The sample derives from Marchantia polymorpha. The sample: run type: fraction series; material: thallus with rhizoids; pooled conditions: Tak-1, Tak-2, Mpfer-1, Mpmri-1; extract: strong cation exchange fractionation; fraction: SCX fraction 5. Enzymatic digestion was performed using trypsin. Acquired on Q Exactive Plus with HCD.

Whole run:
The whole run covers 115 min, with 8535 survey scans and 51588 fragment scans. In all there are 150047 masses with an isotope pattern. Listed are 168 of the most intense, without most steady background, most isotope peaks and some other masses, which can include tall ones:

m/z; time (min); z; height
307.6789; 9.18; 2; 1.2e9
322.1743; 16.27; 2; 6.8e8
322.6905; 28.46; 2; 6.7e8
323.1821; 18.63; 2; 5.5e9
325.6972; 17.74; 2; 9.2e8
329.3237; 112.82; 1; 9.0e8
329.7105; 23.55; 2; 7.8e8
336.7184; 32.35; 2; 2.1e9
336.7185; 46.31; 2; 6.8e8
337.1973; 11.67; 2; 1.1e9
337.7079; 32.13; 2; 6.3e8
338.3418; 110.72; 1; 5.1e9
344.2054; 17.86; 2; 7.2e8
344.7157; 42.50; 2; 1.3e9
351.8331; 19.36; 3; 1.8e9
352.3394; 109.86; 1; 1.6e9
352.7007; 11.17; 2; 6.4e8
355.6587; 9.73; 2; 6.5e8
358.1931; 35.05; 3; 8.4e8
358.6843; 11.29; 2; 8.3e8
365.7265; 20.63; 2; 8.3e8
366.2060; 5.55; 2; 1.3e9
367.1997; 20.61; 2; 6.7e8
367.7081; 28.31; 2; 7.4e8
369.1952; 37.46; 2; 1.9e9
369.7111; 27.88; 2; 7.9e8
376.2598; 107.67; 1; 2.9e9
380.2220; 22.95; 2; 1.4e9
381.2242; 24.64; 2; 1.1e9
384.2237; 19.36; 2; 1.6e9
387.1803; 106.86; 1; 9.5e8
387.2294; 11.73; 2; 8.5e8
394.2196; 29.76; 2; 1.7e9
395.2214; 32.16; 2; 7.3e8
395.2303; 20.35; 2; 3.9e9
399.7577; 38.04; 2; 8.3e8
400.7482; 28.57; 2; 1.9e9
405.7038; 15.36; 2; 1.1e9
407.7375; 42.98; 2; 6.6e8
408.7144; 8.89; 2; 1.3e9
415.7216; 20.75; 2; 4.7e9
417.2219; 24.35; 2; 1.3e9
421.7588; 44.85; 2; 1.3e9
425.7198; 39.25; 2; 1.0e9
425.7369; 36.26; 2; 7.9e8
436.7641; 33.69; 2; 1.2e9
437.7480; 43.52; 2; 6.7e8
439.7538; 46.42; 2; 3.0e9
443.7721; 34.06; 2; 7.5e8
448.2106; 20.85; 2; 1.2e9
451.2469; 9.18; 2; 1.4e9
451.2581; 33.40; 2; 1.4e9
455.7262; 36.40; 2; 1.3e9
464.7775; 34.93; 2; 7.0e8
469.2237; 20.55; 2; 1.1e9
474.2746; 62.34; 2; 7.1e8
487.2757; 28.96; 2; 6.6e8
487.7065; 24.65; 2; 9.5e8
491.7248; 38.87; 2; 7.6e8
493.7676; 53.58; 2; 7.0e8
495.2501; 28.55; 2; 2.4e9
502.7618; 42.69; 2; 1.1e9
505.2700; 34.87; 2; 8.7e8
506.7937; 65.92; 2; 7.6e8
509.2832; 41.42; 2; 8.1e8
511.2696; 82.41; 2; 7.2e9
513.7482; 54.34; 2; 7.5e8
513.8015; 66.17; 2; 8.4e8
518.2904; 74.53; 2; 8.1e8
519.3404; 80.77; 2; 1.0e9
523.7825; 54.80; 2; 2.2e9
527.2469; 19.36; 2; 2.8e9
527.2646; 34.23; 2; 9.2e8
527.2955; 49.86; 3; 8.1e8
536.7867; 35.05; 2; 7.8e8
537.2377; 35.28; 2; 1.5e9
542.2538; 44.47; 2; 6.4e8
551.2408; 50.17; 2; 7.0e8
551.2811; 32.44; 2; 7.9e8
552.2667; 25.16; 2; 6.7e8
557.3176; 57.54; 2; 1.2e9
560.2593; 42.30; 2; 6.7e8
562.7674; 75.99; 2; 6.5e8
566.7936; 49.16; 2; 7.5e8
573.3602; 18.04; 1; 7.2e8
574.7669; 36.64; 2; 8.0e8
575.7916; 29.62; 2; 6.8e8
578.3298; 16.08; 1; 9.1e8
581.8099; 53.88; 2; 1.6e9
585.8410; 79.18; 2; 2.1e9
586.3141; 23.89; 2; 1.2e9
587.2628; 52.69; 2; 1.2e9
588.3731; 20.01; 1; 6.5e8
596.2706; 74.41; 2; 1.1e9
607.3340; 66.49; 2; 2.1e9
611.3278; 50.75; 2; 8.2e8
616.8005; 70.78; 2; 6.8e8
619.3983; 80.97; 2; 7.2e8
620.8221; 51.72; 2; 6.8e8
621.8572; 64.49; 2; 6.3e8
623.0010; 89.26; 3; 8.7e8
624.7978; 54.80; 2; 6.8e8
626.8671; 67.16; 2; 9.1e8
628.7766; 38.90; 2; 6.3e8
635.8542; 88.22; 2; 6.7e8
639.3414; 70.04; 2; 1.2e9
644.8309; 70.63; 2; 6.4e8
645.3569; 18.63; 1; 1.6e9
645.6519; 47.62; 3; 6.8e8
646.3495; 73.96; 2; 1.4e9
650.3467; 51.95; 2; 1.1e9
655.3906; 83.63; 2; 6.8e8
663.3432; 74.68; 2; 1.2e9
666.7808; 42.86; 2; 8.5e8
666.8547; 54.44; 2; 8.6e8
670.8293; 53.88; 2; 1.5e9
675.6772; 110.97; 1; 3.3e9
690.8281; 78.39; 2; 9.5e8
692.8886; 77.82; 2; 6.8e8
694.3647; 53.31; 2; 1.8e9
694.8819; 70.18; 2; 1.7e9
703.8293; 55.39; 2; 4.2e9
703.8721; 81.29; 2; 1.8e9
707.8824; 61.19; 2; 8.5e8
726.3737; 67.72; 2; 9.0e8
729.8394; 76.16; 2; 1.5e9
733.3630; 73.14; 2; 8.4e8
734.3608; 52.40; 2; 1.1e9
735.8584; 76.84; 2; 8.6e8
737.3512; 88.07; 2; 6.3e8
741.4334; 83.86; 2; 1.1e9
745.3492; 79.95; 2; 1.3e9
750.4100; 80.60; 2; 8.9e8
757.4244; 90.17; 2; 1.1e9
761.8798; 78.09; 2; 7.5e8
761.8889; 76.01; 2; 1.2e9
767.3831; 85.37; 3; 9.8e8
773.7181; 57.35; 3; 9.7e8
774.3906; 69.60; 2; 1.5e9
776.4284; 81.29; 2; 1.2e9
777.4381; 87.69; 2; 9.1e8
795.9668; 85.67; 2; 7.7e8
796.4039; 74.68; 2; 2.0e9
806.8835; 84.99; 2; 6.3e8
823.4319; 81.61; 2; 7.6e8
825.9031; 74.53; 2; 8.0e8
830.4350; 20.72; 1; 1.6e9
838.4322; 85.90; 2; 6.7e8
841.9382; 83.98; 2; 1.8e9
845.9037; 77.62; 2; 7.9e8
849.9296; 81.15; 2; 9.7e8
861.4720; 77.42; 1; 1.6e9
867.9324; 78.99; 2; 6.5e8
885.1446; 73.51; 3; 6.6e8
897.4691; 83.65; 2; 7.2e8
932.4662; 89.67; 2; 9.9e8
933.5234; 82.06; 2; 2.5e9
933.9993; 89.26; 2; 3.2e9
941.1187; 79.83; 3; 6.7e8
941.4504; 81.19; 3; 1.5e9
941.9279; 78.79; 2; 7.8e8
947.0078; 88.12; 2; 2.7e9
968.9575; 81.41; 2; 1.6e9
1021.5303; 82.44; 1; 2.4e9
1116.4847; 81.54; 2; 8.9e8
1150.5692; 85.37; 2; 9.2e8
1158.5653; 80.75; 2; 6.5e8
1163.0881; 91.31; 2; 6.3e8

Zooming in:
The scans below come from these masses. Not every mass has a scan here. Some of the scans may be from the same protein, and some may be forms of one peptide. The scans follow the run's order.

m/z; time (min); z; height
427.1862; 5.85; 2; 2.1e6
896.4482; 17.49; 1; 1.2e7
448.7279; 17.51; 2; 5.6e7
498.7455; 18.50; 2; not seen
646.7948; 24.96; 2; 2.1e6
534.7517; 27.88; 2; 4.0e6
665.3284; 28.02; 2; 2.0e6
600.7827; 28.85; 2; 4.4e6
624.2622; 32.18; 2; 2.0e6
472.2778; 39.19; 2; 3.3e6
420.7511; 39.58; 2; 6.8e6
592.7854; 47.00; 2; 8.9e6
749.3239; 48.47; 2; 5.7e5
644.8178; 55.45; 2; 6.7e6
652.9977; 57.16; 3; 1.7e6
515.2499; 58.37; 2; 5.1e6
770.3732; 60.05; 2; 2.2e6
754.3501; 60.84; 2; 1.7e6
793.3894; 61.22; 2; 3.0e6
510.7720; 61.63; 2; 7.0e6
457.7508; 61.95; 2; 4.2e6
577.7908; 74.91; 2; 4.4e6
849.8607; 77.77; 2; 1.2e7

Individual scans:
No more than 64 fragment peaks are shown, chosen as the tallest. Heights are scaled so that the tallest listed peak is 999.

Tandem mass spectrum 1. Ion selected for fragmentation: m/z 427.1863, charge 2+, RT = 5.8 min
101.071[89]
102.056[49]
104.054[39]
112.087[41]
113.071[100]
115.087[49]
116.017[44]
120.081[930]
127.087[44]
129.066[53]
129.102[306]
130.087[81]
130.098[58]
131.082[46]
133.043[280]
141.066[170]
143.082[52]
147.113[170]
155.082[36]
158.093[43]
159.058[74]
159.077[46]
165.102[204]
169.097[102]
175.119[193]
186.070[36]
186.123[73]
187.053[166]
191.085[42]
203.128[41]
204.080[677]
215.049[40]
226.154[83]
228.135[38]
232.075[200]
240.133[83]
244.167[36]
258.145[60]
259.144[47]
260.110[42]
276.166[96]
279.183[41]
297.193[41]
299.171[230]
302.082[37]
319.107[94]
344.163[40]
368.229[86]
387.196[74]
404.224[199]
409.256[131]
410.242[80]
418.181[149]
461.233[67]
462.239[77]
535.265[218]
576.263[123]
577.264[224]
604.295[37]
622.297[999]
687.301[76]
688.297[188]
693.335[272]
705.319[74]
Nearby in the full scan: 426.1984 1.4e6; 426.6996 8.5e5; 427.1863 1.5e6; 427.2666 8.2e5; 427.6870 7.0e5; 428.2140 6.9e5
Hits:
#1 C[Carbamidomethyl]ASMQTR (prob. 0.99)
Matched peaks: imm Q (101.071) | imm M (104.054) | imm R-NH3 (112.087) | int(AS-CO) (131.082) | a1 (133.043) | int(AS-H2O) (141.066) | y1-NH3 (158.093) | int(AS) (159.077) | y1 (175.119) | a2 (204.080) | b2 (232.075) | y2 (276.166) | b3 (319.107) | y3-NH3 (387.196) | y3 (404.224) | precursor-H2O^2+ (418.181) | y4 (535.265) | y5 (622.297) | y6 (693.335)

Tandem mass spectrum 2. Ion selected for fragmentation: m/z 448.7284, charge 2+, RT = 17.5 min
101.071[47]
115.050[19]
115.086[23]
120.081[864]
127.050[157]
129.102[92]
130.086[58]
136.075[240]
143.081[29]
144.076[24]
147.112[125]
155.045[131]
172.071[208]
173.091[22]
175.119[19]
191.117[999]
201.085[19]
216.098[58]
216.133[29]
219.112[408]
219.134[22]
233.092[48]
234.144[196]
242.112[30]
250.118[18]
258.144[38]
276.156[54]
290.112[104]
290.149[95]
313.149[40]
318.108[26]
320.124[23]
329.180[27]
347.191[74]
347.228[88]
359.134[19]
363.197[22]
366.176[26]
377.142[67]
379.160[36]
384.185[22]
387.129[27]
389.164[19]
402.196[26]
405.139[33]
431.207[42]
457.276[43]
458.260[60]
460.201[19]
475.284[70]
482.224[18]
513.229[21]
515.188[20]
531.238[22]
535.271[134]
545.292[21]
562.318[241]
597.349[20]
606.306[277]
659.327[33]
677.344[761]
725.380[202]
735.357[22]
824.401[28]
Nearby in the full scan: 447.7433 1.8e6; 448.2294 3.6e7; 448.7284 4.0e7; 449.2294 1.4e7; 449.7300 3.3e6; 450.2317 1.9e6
Hits:
#1 GNYSQLSK (prob. 0.99)
Matched peaks: imm Q (101.071) | y1-H2O (129.102) | y1-NH3 (130.086) | imm Y (136.075) | a2 (144.076) | y1 (147.112) | b2-NH3 (155.045) | b2 (172.071) | y2-H2O (216.133) | y2 (234.144) | b3-NH3 (318.108) | int(SQL) (329.180) | y3 (347.228) | y6^2+ (363.197) | int(YSQ) (379.160) | b4-NH3 (405.139) | y4-H2O (457.276) | y4-NH3 (458.260) | y4 (475.284) | y5-NH3 (545.292) | y5 (562.318) | y6 (725.380)

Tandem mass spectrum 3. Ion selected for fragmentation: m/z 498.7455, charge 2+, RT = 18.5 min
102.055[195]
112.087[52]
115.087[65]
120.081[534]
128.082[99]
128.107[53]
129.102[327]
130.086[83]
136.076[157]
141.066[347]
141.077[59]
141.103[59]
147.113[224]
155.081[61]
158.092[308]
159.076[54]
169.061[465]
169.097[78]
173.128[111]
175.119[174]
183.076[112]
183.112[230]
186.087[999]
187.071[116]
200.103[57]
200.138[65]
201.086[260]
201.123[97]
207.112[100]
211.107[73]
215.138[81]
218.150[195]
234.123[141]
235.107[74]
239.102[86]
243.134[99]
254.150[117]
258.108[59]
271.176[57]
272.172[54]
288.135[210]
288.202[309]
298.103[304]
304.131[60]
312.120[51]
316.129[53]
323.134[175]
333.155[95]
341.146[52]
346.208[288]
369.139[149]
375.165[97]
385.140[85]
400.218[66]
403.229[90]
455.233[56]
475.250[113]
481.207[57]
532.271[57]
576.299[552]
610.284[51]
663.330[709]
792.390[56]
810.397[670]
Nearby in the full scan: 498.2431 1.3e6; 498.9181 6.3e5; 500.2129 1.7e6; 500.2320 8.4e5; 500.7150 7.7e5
Hits:
#1 ANFSTEGAAK picked at isotope +1 (prob. 0.99)
Matched peaks: imm E (102.055) | imm F (120.081) | y1-H2O (129.102) | y1-NH3 (130.086) | y1 (147.113) | a2 (158.092) | int(EG-CO) (159.076) | b2-NH3 (169.061) | b2 (186.087) | int(EG) (187.071) | int(GAA) (200.103) | y2-H2O (200.138) | y2-NH3 (201.123) | int(FS-CO) (207.112) | y2 (218.150) | int(FS) (235.107) | int(EGA) (258.108) | y3-H2O (271.176) | b3-NH3 (316.129) | b3 (333.155) | y4 (346.208) | y5 (475.250) | y6 (576.299) | y7 (663.330) | y8-H2O (792.390) | y8 (810.397)

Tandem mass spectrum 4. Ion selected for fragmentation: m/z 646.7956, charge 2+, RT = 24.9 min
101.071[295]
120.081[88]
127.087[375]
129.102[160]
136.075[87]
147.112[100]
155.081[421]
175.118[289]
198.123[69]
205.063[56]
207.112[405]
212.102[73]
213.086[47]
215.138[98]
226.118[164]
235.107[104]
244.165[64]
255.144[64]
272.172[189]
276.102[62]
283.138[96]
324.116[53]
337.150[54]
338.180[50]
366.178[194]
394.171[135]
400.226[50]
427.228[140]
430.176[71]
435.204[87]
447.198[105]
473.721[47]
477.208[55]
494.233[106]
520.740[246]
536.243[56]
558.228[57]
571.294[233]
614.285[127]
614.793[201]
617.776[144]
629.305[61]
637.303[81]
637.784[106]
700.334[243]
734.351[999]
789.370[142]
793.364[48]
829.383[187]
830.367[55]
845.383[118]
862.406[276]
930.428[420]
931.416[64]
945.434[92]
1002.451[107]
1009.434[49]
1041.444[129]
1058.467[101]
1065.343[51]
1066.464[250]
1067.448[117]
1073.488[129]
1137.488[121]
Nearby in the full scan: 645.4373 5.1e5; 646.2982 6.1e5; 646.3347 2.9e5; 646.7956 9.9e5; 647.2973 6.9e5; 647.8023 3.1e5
Hits:
#1 SFQTEEGNQPR (prob. 0.99)
Matched peaks: imm Q (101.071) | imm F (120.081) | y1 (175.118) | a2 (207.112) | b2 (235.107) | y2-NH3 (255.144) | y2 (272.172) | y3 (400.226) | y9-H2O^2+ (520.740) | y5 (571.294) | precursor-H2O^2+ (637.784) | y6 (700.334) | y7 (829.383) | y8 (930.428) | y9-NH3 (1041.444) | y9 (1058.467)
Probably mixed in: GPAGM[Oxidation]QPTTMER, charge 2, m/z 646.29; its peaks: b2 (155.081) | b3 (226.118) | b4 (283.138) | b5 (430.176) | y3 (435.204) | y6 (734.351) | y7 (862.406) | y8 (1009.434) | y9 (1066.464)

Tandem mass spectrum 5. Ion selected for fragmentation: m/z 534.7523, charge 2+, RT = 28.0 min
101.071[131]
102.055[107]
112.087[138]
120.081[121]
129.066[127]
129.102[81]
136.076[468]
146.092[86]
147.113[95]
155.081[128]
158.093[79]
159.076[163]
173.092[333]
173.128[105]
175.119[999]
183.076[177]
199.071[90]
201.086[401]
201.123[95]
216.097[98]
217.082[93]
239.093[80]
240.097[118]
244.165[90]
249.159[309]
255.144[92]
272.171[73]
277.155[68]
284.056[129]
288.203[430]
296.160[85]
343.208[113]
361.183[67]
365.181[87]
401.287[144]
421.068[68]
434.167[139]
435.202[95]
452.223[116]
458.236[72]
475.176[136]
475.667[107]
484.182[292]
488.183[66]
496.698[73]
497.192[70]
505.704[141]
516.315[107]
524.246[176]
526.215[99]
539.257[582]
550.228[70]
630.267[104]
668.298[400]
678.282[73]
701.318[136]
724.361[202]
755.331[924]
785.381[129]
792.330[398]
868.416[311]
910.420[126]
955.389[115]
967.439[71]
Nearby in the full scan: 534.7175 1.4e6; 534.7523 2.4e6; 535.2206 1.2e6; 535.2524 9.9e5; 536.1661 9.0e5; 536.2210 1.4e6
Hits:
#1 EALSESYNR (prob. 0.99)
Matched peaks: a1 (102.055) | imm R-NH3 (112.087) | imm Y (136.076) | y1-NH3 (158.093) | a2 (173.092) | int(LS-CO) (173.128) | y1 (175.119) | b2-H2O (183.076) | int(SE-H2O) (199.071) | b2 (201.086) | int(LS) (201.123) | int(SE) (217.082) | b3-H2O (296.160) | y3-NH3 (435.202) | y3 (452.223) | y4 (539.257) | y5 (668.298) | y6 (755.331) | y7 (868.416)

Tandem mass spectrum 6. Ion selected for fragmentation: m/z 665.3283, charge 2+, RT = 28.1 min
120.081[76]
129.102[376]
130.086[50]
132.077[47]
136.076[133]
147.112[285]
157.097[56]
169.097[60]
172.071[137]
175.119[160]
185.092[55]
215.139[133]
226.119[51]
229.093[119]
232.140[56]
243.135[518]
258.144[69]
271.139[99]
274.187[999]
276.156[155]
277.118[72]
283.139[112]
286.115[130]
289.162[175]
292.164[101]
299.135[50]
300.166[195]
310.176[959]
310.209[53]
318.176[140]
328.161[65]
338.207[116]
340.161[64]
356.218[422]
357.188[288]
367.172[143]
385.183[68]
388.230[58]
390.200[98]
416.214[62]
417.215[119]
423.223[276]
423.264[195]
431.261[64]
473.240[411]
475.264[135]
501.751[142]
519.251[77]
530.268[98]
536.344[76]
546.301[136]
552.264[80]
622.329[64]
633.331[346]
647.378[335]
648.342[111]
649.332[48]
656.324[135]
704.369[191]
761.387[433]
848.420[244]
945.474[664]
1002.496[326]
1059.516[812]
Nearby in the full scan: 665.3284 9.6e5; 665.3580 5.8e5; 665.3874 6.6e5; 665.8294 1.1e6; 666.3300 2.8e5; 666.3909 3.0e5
Hits:
#1 GGGVGGPSGASASVGGR (prob. 0.99)
Matched peaks: int(GV-CO) (129.102) | int(GV) (157.097) | b3 (172.071) | y1 (175.119) | int(PS) (185.092) | y2 (232.140) | int(ASV) (258.144) | b4 (271.139) | y3 (289.162) | int(GGPS) (299.135) | a5 (300.166) | b5 (328.161) | a6 (357.188) | b6-H2O (367.172) | b6 (385.183) | y4 (388.230) | y11^2+ (473.240) | y5 (475.264) | y12^2+ (501.751) | y6 (546.301) | y7 (633.331) | precursor-H2O^2+ (656.324) | y8 (704.369) | y9 (761.387) | y10 (848.420) | y11 (945.474) | y12 (1002.496) | y13 (1059.516)

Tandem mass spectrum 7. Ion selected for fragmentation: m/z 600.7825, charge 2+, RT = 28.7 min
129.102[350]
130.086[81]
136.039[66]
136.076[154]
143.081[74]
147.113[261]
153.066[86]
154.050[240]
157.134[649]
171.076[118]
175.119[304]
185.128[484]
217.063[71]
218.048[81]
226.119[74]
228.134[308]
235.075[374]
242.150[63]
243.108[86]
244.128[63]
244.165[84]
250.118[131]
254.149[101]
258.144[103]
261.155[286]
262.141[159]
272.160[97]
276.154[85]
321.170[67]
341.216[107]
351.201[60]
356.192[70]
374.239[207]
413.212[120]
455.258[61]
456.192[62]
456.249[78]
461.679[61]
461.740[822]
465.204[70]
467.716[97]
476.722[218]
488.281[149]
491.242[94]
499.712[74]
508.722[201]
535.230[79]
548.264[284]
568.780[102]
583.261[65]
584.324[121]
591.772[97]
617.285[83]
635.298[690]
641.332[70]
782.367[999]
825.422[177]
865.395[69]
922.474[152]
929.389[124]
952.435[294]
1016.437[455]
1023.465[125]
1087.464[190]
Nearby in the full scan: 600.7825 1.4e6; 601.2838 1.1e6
Hits:
#1 LASM[Oxidation]FSGTQDK (prob. 0.99)
Matched peaks: y1-H2O (129.102) | y1-NH3 (130.086) | y1 (147.113) | a2 (157.134) | b2 (185.128) | int(SM[Oxidation]-H2O) (217.063) | int(SM[Oxidation]) (235.075) | y2-H2O (244.128) | a3 (244.165) | b3-H2O (254.149) | y2 (262.141) | b3 (272.160) | y8-H2O^2+ (456.192) | y8^2+ (465.204) | y9-CH4SO^2+ (476.722) | y4 (491.242) | y9-H2O^2+ (499.712) | y9^2+ (508.722) | y10-H2O^2+ (535.230) | y5 (548.264) | precursor-CH4SO^2+ (568.780) | precursor-H2O^2+ (591.772) | y6-H2O (617.285) | y6 (635.298) | y7 (782.367) | y8 (929.389) | y9-CH4SO (952.435) | y9 (1016.437) | y10 (1087.464)

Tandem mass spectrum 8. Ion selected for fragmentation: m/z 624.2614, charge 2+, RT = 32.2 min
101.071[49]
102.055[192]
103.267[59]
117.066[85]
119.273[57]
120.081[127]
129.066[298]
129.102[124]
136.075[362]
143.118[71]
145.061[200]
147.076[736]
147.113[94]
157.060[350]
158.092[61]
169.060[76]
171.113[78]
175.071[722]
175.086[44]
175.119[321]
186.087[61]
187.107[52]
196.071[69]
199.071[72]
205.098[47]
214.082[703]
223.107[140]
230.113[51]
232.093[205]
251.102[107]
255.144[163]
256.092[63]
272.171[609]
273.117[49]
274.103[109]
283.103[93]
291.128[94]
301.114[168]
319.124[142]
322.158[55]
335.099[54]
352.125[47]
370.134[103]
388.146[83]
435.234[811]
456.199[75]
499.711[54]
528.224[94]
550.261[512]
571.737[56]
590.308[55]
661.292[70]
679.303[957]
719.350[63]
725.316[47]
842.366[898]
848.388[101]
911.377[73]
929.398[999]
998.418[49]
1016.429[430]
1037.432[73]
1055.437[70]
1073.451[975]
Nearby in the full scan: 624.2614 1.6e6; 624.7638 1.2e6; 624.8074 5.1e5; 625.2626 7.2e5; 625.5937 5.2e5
Hits:
#1 SSGSSYEDYPR (prob. 0.99)
Matched peaks: imm E (102.055) | int(SG-CO) (117.066) | imm Y (136.075) | int(SG) (145.061) | a2 (147.076) | b2-H2O (157.060) | y1-NH3 (158.092) | b2 (175.071) | y1 (175.119) | b3-H2O (214.082) | int(SY-CO) (223.107) | b3 (232.093) | int(SY) (251.102) | y2-NH3 (255.144) | y2 (272.171) | a4 (291.128) | b4-H2O (301.114) | b4 (319.124) | b5-H2O (388.146) | y3 (435.234) | y7-H2O^2+ (456.199) | y8-H2O^2+ (499.711) | y9-H2O^2+ (528.224) | y4 (550.261) | y10-H2O^2+ (571.737) | y5-H2O (661.292) | y5 (679.303) | y6 (842.366) | y7 (929.398) | y8-H2O (998.418) | y8 (1016.429) | y9-H2O (1055.437) | y9 (1073.451)

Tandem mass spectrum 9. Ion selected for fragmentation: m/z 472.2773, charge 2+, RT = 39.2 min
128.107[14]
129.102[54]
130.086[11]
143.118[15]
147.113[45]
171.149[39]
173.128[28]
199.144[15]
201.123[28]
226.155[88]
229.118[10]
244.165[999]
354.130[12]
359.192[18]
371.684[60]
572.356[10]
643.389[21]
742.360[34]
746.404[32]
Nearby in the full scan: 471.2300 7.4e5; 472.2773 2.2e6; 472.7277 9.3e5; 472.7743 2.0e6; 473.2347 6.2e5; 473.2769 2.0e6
Hits: no reliable match

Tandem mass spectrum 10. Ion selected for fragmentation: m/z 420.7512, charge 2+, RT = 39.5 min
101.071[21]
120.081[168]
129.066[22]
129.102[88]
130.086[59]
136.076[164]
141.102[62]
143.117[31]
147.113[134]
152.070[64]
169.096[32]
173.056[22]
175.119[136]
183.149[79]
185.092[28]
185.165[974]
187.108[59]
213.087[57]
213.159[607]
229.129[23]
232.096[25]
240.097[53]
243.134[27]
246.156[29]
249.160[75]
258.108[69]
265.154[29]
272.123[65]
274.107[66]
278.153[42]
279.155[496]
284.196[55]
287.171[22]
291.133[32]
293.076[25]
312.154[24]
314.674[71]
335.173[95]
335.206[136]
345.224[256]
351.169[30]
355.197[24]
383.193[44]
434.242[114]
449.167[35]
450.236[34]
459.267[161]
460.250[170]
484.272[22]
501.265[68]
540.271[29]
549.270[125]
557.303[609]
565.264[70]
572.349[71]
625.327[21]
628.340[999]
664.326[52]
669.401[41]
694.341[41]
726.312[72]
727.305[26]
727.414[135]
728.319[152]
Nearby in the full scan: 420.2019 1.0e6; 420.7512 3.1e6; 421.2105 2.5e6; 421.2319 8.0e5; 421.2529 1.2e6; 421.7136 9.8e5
Hits:
#1 LVAPDVAR (prob. 0.99)
Matched peaks: int(AP-CO) (141.102) | int(AP) (169.096) | y1 (175.119) | int(PD-CO) (185.092) | a2 (185.165) | int(PD) (213.087) | b2 (213.159) | y2-NH3 (229.129) | y2 (246.156) | y5^2+ (279.155) | b3 (284.196) | int(PDV) (312.154) | y6^2+ (314.674) | y3 (345.224) | int(VAPD) (383.193) | y4 (460.250) | y5 (557.303) | y6 (628.340) | y7 (727.414)

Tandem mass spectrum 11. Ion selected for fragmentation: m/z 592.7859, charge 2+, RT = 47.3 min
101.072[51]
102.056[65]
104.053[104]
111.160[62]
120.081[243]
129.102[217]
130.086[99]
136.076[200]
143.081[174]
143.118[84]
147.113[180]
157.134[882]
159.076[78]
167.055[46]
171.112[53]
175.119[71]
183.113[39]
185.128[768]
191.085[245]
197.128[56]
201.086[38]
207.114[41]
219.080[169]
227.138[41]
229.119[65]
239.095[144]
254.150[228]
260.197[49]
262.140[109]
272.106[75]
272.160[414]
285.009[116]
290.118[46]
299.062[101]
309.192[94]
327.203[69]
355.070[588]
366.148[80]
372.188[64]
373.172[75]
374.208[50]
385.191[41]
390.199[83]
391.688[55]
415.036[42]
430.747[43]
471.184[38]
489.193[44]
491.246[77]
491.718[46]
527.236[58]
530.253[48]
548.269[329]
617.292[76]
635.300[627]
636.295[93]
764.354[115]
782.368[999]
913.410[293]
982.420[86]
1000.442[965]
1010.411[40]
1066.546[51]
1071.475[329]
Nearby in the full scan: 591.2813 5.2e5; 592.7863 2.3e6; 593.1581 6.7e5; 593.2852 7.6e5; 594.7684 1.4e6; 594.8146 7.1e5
Against scan 7, the neutral mass is about 15.99 Da lighter. The peaks in common include that scan's b2, b3, y1, y2, y4, y5, y6 and y7. Moved by the same mass: scan 7's y8 to 913.410, y9 to 1000.442, y10 to 1071.475.
Hits:
#1 LASMFSGTQDK (prob. 0.99)
Matched peaks: imm Q (101.072) | imm M (104.053) | imm F (120.081) | y1-H2O (129.102) | y1-NH3 (130.086) | y1 (147.113) | a2 (157.134) | int(AS) (159.076) | b2 (185.128) | int(SM-CO) (191.085) | int(SM) (219.080) | b3-H2O (254.150) | y2 (262.140) | int(ASM-H2O) (272.106) | b3 (272.160) | int(ASM) (290.118) | int(SMF) (366.148) | y3-H2O (372.188) | y3-NH3 (373.172) | b4-H2O (385.191) | y3 (390.199) | y7^2+ (391.688) | y4 (491.246) | y9-H2O^2+ (491.718) | y10-H2O^2+ (527.236) | y5-H2O (530.253) | y5 (548.269) | y6-H2O (617.292) | y6 (635.300) | y7-H2O (764.354) | y7 (782.368) | y8 (913.410) | y9 (1000.442) | y10 (1071.475)

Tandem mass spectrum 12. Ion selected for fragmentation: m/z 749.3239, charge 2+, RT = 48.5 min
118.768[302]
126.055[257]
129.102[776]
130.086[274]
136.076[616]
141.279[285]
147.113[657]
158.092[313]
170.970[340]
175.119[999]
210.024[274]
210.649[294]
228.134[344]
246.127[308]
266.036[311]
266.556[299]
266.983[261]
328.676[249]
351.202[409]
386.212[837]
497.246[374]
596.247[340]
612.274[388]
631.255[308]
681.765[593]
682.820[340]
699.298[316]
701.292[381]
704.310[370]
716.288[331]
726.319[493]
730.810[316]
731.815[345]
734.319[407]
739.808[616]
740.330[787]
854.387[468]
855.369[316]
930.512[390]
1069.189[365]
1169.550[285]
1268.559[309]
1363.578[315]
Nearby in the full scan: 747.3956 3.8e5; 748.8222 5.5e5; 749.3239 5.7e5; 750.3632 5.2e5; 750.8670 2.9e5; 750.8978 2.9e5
Hits: none found

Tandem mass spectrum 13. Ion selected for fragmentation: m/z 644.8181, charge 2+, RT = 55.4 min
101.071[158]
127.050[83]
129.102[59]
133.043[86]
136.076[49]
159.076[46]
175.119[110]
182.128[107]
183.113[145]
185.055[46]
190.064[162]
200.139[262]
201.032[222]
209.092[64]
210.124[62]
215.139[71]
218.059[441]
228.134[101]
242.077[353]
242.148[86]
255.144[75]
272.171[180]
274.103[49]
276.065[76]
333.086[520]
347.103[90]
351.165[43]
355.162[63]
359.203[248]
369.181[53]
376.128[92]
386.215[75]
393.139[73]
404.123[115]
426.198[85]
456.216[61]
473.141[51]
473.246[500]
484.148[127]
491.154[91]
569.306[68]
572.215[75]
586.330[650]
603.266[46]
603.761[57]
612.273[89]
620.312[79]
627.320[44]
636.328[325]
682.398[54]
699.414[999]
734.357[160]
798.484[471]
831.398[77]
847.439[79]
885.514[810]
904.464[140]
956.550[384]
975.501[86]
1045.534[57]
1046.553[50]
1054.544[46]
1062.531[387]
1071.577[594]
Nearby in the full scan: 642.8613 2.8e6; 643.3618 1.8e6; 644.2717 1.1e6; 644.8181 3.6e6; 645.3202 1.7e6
Hits:
#1 GC[Carbamidomethyl]DASVLLNSPR (prob. 0.99)
Matched peaks: imm C(cam) (133.043) | int(AS) (159.076) | y1 (175.119) | a2 (190.064) | int(LN-CO) (200.139) | b2 (218.059) | int(LN) (228.134) | y2-NH3 (255.144) | y2 (272.171) | int(DAS) (274.103) | int(C[Carbamidomethyl]D) (276.065) | b3 (333.086) | int(C[Carbamidomethyl]DA) (347.103) | y3 (359.203) | a4 (376.128) | b4 (404.123) | y4-NH3 (456.216) | b5-H2O (473.141) | y4 (473.246) | b5 (491.154) | y5-NH3 (569.306) | b6-H2O (572.215) | y5 (586.330) | y6 (699.414) | y7 (798.484) | y8 (885.514) | y9 (956.550) | y10-NH3 (1054.544) | y10 (1071.577)

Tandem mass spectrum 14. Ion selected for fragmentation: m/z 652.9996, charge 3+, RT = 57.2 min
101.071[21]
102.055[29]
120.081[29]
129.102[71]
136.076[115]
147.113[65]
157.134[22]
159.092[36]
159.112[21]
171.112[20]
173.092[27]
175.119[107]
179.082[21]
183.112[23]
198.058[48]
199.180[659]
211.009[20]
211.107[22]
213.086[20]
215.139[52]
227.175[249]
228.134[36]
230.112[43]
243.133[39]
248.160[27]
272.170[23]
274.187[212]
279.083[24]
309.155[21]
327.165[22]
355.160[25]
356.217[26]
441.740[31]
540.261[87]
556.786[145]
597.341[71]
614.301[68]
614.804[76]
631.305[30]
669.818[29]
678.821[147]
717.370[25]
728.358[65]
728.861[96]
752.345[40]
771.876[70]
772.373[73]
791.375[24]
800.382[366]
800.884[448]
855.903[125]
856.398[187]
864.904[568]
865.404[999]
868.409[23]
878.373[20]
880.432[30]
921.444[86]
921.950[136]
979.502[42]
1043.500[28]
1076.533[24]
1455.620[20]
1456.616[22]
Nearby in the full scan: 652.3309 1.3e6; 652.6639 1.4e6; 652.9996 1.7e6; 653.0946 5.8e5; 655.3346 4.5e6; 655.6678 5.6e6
Hits: none found

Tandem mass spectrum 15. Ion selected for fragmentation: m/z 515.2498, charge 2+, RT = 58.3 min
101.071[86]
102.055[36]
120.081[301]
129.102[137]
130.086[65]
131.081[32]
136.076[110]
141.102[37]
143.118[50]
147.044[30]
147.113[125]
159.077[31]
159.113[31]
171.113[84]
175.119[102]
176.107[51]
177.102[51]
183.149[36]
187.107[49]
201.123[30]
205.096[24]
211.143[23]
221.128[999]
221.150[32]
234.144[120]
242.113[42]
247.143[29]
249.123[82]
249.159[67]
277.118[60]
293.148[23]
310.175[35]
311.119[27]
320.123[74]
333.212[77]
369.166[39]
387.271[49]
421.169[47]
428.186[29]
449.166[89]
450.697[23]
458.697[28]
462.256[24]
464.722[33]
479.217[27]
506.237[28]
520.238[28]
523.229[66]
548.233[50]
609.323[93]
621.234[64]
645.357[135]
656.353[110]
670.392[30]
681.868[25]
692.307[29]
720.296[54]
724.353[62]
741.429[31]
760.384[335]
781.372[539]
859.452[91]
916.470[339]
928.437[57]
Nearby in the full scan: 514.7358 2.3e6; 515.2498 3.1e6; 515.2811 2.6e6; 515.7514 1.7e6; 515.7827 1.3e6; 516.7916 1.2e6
Hits:
#1 TFGDFEVSK (prob. 0.99)
Matched peaks: imm E (102.055) | imm F (120.081) | y1-H2O (129.102) | y1-NH3 (130.086) | y1 (147.113) | int(VS-CO) (159.113) | int(FG-CO) (177.102) | int(VS) (187.107) | int(FG) (205.096) | a2 (221.128) | y2 (234.144) | b2 (249.123) | int(FE) (277.118) | int(FGD) (320.123) | y3 (333.212) | b4 (421.169) | int(GDFE) (449.166) | y4 (462.256) | y8^2+ (464.722) | precursor-H2O^2+ (506.237) | y5 (609.323) | y6 (724.353) | y7 (781.372) | y8 (928.437)
Probably mixed in: LGVDEELVR, charge 2, m/z 515.28; its peaks: b2 (171.113) | y1 (175.119) | y3 (387.271) | y5 (645.357) | y6 (760.384) | y7 (859.452) | y8 (916.470)

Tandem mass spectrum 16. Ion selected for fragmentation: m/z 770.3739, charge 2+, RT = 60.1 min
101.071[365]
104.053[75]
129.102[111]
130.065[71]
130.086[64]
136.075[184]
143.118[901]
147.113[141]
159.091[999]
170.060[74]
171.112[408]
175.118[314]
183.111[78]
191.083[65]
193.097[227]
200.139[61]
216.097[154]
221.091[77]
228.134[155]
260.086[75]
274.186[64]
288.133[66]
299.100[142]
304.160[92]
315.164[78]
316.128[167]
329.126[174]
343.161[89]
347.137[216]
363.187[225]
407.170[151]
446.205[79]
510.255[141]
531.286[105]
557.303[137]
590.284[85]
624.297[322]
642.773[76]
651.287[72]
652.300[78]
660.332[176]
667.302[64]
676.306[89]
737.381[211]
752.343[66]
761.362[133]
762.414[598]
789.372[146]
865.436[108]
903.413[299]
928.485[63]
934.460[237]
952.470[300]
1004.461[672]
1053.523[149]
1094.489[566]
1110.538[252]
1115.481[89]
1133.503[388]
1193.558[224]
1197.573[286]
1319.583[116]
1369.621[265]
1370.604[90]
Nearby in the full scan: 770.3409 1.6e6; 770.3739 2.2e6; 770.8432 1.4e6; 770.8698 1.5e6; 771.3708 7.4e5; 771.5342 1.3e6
Hits:
#1 GIGDSGTSQLNFSEK (prob. 0.90)
Matched peaks: imm Q (101.071) | y1-H2O (129.102) | y1-NH3 (130.086) | a2 (143.118) | y1 (147.113) | b2 (171.112) | a3 (200.139) | b3 (228.134) | int(GDS) (260.086) | a4 (315.164) | b4 (343.161) | y3 (363.187) | y4 (510.255) | y11-H2O^2+ (590.284) | y5 (624.297) | y13-H2O^2+ (676.306) | y6 (737.381) | precursor-H2O^2+ (761.362) | y7 (865.436) | y8-H2O (934.460) | y8 (952.470) | y9 (1053.523) | y10 (1110.538) | y11 (1197.573) | y13 (1369.621)
Probably mixed in: GYWETNEENLER, charge 2, m/z 770.34; its peaks: y1 (175.118) | b2 (221.091) | y2 (304.160) | b3 (407.170) | y4 (531.286) | y5 (660.332) | y6 (789.372) | y7 (903.413) | y8 (1004.461) | y9 (1133.503) | y10 (1319.583)

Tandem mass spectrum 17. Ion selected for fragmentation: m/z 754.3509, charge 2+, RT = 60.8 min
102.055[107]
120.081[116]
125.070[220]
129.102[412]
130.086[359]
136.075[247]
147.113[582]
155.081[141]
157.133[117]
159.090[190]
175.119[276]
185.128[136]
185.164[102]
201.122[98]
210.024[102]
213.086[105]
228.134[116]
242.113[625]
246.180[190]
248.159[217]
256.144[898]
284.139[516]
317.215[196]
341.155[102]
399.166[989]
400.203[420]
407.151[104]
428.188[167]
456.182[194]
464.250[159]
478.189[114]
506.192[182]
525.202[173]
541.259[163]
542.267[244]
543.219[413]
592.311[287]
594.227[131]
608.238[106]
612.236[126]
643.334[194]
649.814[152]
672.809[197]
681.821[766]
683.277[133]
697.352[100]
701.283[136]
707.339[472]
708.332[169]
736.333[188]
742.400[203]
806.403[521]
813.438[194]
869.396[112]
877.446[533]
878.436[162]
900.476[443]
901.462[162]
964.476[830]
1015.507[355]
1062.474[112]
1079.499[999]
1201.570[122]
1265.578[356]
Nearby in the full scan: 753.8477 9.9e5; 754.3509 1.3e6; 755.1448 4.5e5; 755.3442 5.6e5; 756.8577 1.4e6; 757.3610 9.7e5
Hits:
#1 SGPWDSAVDQM[Oxidation]AVK picked at isotope +1 (prob. 0.99)
Matched peaks: y1-H2O (129.102) | y1-NH3 (130.086) | y1 (147.113) | int(GP) (155.081) | imm W (159.090) | b3 (242.113) | y2 (246.180) | int(PW-CO) (256.144) | int(PW) (284.139) | y3 (317.215) | int(PWD) (399.166) | b4 (428.188) | y4 (464.250) | b5-H2O (525.202) | b5 (543.219) | y5 (592.311) | b6-H2O (612.236) | y6-CH4SO (643.334) | y12-H2O^2+ (672.809) | y12^2+ (681.821) | b7-H2O (683.277) | b7 (701.283) | y6 (707.339) | y7 (806.403) | y8-CH4SO (813.438) | y8 (877.446) | y9-CH4SO (900.476) | y9 (964.476) | y10-CH4SO (1015.507) | y10-NH3 (1062.474) | y10 (1079.499) | y11 (1265.578)

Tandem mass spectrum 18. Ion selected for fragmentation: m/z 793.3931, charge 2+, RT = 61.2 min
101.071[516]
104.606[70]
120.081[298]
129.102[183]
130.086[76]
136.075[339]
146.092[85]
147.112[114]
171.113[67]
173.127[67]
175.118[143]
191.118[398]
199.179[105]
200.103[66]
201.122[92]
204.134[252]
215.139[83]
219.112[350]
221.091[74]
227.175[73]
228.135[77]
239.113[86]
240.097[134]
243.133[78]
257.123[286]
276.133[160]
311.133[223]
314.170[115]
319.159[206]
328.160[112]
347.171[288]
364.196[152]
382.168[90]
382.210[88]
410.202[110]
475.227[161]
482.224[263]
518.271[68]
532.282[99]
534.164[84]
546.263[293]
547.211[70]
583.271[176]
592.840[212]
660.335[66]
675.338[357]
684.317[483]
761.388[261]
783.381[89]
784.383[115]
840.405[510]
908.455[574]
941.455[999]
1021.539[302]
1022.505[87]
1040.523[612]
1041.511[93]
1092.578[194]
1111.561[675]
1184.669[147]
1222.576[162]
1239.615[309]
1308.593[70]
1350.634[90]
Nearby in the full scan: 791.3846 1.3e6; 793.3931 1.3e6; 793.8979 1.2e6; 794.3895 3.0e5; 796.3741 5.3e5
Hits:
#1 AFQQAVTGVTTYDGK (prob. 0.99)
Matched peaks: imm Q (101.071) | imm F (120.081) | y1-H2O (129.102) | y1-NH3 (130.086) | imm Y (136.075) | y1 (147.112) | int(AV) (171.113) | int(VT-CO) (173.127) | a2 (191.118) | int(QA) (200.103) | int(VT) (201.122) | y2 (204.134) | b2 (219.112) | int(QQ) (257.123) | int(FQ) (276.133) | y3 (319.159) | int(QQA) (328.160) | b3 (347.171) | b4 (475.227) | y4 (482.224) | a5 (518.271) | b5 (546.263) | y5 (583.271) | y13-H2O^2+ (675.338) | y6 (684.317) | y7 (783.381) | precursor-H2O^2+ (784.383) | y8 (840.405) | y9 (941.455) | y10-H2O (1022.505) | y10 (1040.523) | y11 (1111.561) | y12-NH3 (1222.576) | y12 (1239.615) | y13-NH3 (1350.634)

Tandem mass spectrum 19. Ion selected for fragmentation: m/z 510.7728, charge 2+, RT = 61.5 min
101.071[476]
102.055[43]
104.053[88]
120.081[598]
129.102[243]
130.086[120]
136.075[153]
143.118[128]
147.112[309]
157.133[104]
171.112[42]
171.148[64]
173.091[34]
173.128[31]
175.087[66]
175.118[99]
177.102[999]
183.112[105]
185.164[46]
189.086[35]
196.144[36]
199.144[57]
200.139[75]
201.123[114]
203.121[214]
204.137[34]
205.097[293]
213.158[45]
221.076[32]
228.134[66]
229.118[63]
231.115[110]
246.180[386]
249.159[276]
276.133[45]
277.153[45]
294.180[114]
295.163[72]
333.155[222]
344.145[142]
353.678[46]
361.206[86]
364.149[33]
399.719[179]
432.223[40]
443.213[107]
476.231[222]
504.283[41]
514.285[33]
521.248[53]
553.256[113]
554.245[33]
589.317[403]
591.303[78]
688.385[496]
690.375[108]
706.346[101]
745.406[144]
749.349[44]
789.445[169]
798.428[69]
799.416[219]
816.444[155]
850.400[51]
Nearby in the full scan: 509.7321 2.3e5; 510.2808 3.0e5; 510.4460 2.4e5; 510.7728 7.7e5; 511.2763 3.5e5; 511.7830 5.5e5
Hits:
#1 GFQVIDDVK (prob. 0.99)
Matched peaks: imm Q (101.071) | imm F (120.081) | y1-H2O (129.102) | y1-NH3 (130.086) | y1 (147.112) | a2 (177.102) | int(VI-CO) (185.164) | int(QV-CO) (200.139) | int(ID-CO) (201.123) | b2 (205.097) | int(VI) (213.158) | int(QV) (228.134) | int(ID) (229.118) | y2 (246.180) | int(FQ) (276.133) | y5^2+ (295.163) | b3 (333.155) | int(IDD) (344.145) | y3 (361.206) | y7-H2O^2+ (399.719) | b4 (432.223) | int(VIDD) (443.213) | y4 (476.231) | y5 (589.317) | y6 (688.385) | y7-H2O (798.428) | y7-NH3 (799.416) | y7 (816.444)

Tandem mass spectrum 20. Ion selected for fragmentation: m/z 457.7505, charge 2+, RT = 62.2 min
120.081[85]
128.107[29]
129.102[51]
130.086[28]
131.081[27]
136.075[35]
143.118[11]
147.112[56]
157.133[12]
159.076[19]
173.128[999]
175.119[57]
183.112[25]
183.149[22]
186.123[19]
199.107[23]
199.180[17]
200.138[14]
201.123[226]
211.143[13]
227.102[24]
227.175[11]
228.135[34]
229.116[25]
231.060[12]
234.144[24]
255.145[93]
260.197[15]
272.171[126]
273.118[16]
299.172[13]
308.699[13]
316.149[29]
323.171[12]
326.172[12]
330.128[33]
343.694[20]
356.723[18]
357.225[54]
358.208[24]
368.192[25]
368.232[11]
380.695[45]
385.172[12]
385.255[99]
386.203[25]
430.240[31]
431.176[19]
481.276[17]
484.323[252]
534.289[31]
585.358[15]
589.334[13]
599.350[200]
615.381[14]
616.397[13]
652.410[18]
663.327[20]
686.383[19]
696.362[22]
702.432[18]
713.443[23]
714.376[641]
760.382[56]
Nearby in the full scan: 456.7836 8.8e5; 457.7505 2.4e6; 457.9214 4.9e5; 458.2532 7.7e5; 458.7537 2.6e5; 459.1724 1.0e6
Hits:
#1 SLDDVLPR (prob. 0.99)
Matched peaks: a2 (173.128) | y1 (175.119) | b2-H2O (183.112) | int(LP-CO) (183.149) | b2 (201.123) | int(LP) (211.143) | int(LD) (229.116) | int(DD) (231.060) | y2-NH3 (255.145) | y2 (272.171) | b3 (316.149) | int(DDV) (330.128) | y3-NH3 (368.232) | y3 (385.255) | b4 (431.176) | y4 (484.323) | y5 (599.350) | y6-H2O (696.362) | y6 (714.376)

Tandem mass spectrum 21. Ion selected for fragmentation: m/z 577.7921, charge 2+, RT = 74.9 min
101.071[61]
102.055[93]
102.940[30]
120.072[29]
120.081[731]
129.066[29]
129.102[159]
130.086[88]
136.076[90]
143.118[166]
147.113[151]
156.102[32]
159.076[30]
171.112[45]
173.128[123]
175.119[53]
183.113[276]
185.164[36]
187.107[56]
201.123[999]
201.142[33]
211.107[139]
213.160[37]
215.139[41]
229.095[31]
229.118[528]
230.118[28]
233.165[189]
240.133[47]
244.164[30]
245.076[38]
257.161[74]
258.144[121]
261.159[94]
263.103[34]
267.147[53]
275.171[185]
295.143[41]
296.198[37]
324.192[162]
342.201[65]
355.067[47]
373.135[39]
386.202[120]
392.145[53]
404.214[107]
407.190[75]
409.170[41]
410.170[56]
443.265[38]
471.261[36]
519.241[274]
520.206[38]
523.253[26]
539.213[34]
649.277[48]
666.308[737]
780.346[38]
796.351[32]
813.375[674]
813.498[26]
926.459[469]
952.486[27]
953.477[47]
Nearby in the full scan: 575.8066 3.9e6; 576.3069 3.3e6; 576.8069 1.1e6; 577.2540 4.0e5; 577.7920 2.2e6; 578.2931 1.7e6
Hits:
#1 EVLFFDEQK (prob. 0.99)
Matched peaks: imm Q (101.071) | a1 (102.055) | imm F (120.081) | y1-H2O (129.102) | y1-NH3 (130.086) | y1 (147.113) | int(VL-CO) (185.164) | a2 (201.123) | b2-H2O (211.107) | int(VL) (213.160) | b2 (229.118) | int(LF-CO) (233.165) | int(DE) (245.076) | y2-H2O (257.161) | y2-NH3 (258.144) | int(LF) (261.159) | int(FD) (263.103) | int(FF-CO) (267.147) | y2 (275.171) | int(FF) (295.143) | b3-H2O (324.192) | b3 (342.201) | int(DEQ) (373.135) | y3-H2O (386.202) | int(FDE) (392.145) | y3 (404.214) | y6^2+ (407.190) | int(FFD) (410.170) | b4-H2O (471.261) | y4 (519.241) | int(FDEQ) (520.206) | int(LFFD) (523.253) | int(FFDE) (539.213) | y5-NH3 (649.277) | y5 (666.308) | y6-NH3 (796.351) | y6 (813.375) | y7 (926.459)

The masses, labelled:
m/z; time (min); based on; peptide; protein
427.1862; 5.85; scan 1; C[Carbamidomethyl]ASMQTR; Peroxidase (A0A176VTX6)
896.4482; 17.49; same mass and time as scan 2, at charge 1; GNYSQLSK; LIM zinc-binding domain-containing protein (A0A176VHV1)
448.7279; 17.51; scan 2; GNYSQLSK; LIM zinc-binding domain-containing protein (A0A176VHV1)
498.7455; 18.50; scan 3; ANFSTEGAAK picked at isotope +1; Bifunctional lysine-specific demethylase and histidyl-hydroxylase (A0A176VMV2)
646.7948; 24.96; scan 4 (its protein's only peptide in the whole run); SFQTEEGNQPR; Uncharacterized protein (A0A176W3D4) (rests on one peptide)
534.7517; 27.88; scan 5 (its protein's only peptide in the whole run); EALSESYNR; Fe2OG dioxygenase domain-containing protein (A0AAF6BPY7) (rests on one peptide)
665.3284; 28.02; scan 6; GGGVGGPSGASASVGGR; Uncharacterized protein (A0A176WMF6)
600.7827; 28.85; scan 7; LASM[Oxidation]FSGTQDK; LIM zinc-binding domain-containing protein (A0A176VHV1)
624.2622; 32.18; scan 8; SSGSSYEDYPR; Uncharacterized protein (A0A176WMF6)
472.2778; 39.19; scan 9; unknown; -
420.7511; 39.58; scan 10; LVAPDVAR; Bifunctional lysine-specific demethylase and histidyl-hydroxylase (A0A176VMV2)
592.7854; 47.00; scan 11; LASMFSGTQDK; LIM zinc-binding domain-containing protein (A0A176VHV1)
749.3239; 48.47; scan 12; unknown; -
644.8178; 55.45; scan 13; GC[Carbamidomethyl]DASVLLNSPR; Peroxidase (A0A176VTX6)
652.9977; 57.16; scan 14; unknown; -
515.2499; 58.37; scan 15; TFGDFEVSK; J domain-containing protein (A0AAF6AMS5)
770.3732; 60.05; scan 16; GIGDSGTSQLNFSEK; F-box domain-containing protein (A0AAF6B5N8)
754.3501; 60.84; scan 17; SGPWDSAVDQM[Oxidation]AVK picked at isotope +1; Bifunctional lysine-specific demethylase and histidyl-hydroxylase (A0A176VMV2)
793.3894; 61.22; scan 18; AFQQAVTGVTTYDGK; F-box domain-containing protein (A0AAF6B5N8)
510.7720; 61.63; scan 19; GFQVIDDVK; Peroxidase (A0A176VTX6)
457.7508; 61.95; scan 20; SLDDVLPR; Bifunctional lysine-specific demethylase and histidyl-hydroxylase (A0A176VMV2)
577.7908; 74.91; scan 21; EVLFFDEQK; F-box domain-containing protein (A0AAF6B5N8)
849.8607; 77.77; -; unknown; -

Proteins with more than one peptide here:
- Scans 1, 13 and 19: 3 peptides of Peroxidase (AXG93_352s1010, A0A176VTX6). These scans cover residues 71-82, 99-107 and 199-205 of its 324 residues.
- Scans 2, 7 and 11: 2 peptides of LIM zinc-binding domain-containing protein (AXG93_1520s1470, A0A176VHV1). These scans cover residues 104-114 and 175-182 of its 195 residues.
- Scans 3, 10, 17 and 20: 4 peptides of Bifunctional lysine-specific demethylase and histidyl-hydroxylase (AXG93_3271s1430, A0A176VMV2). These scans cover residues 207-216, 298-305, 425-438 and 472-479 of its 568 residues.
- Scans 6 and 8: 2 peptides of Uncharacterized protein (AXG93_3822s1180, A0A176WMF6). These scans cover residues 10-20 and 118-134 of its 344 residues.
- Scans 16, 18 and 21: 3 peptides of F-box domain-containing protein (Mp_4g02880, A0AAF6B5N8). These scans cover residues 98-112, 312-320 and 448-462 of its 470 residues.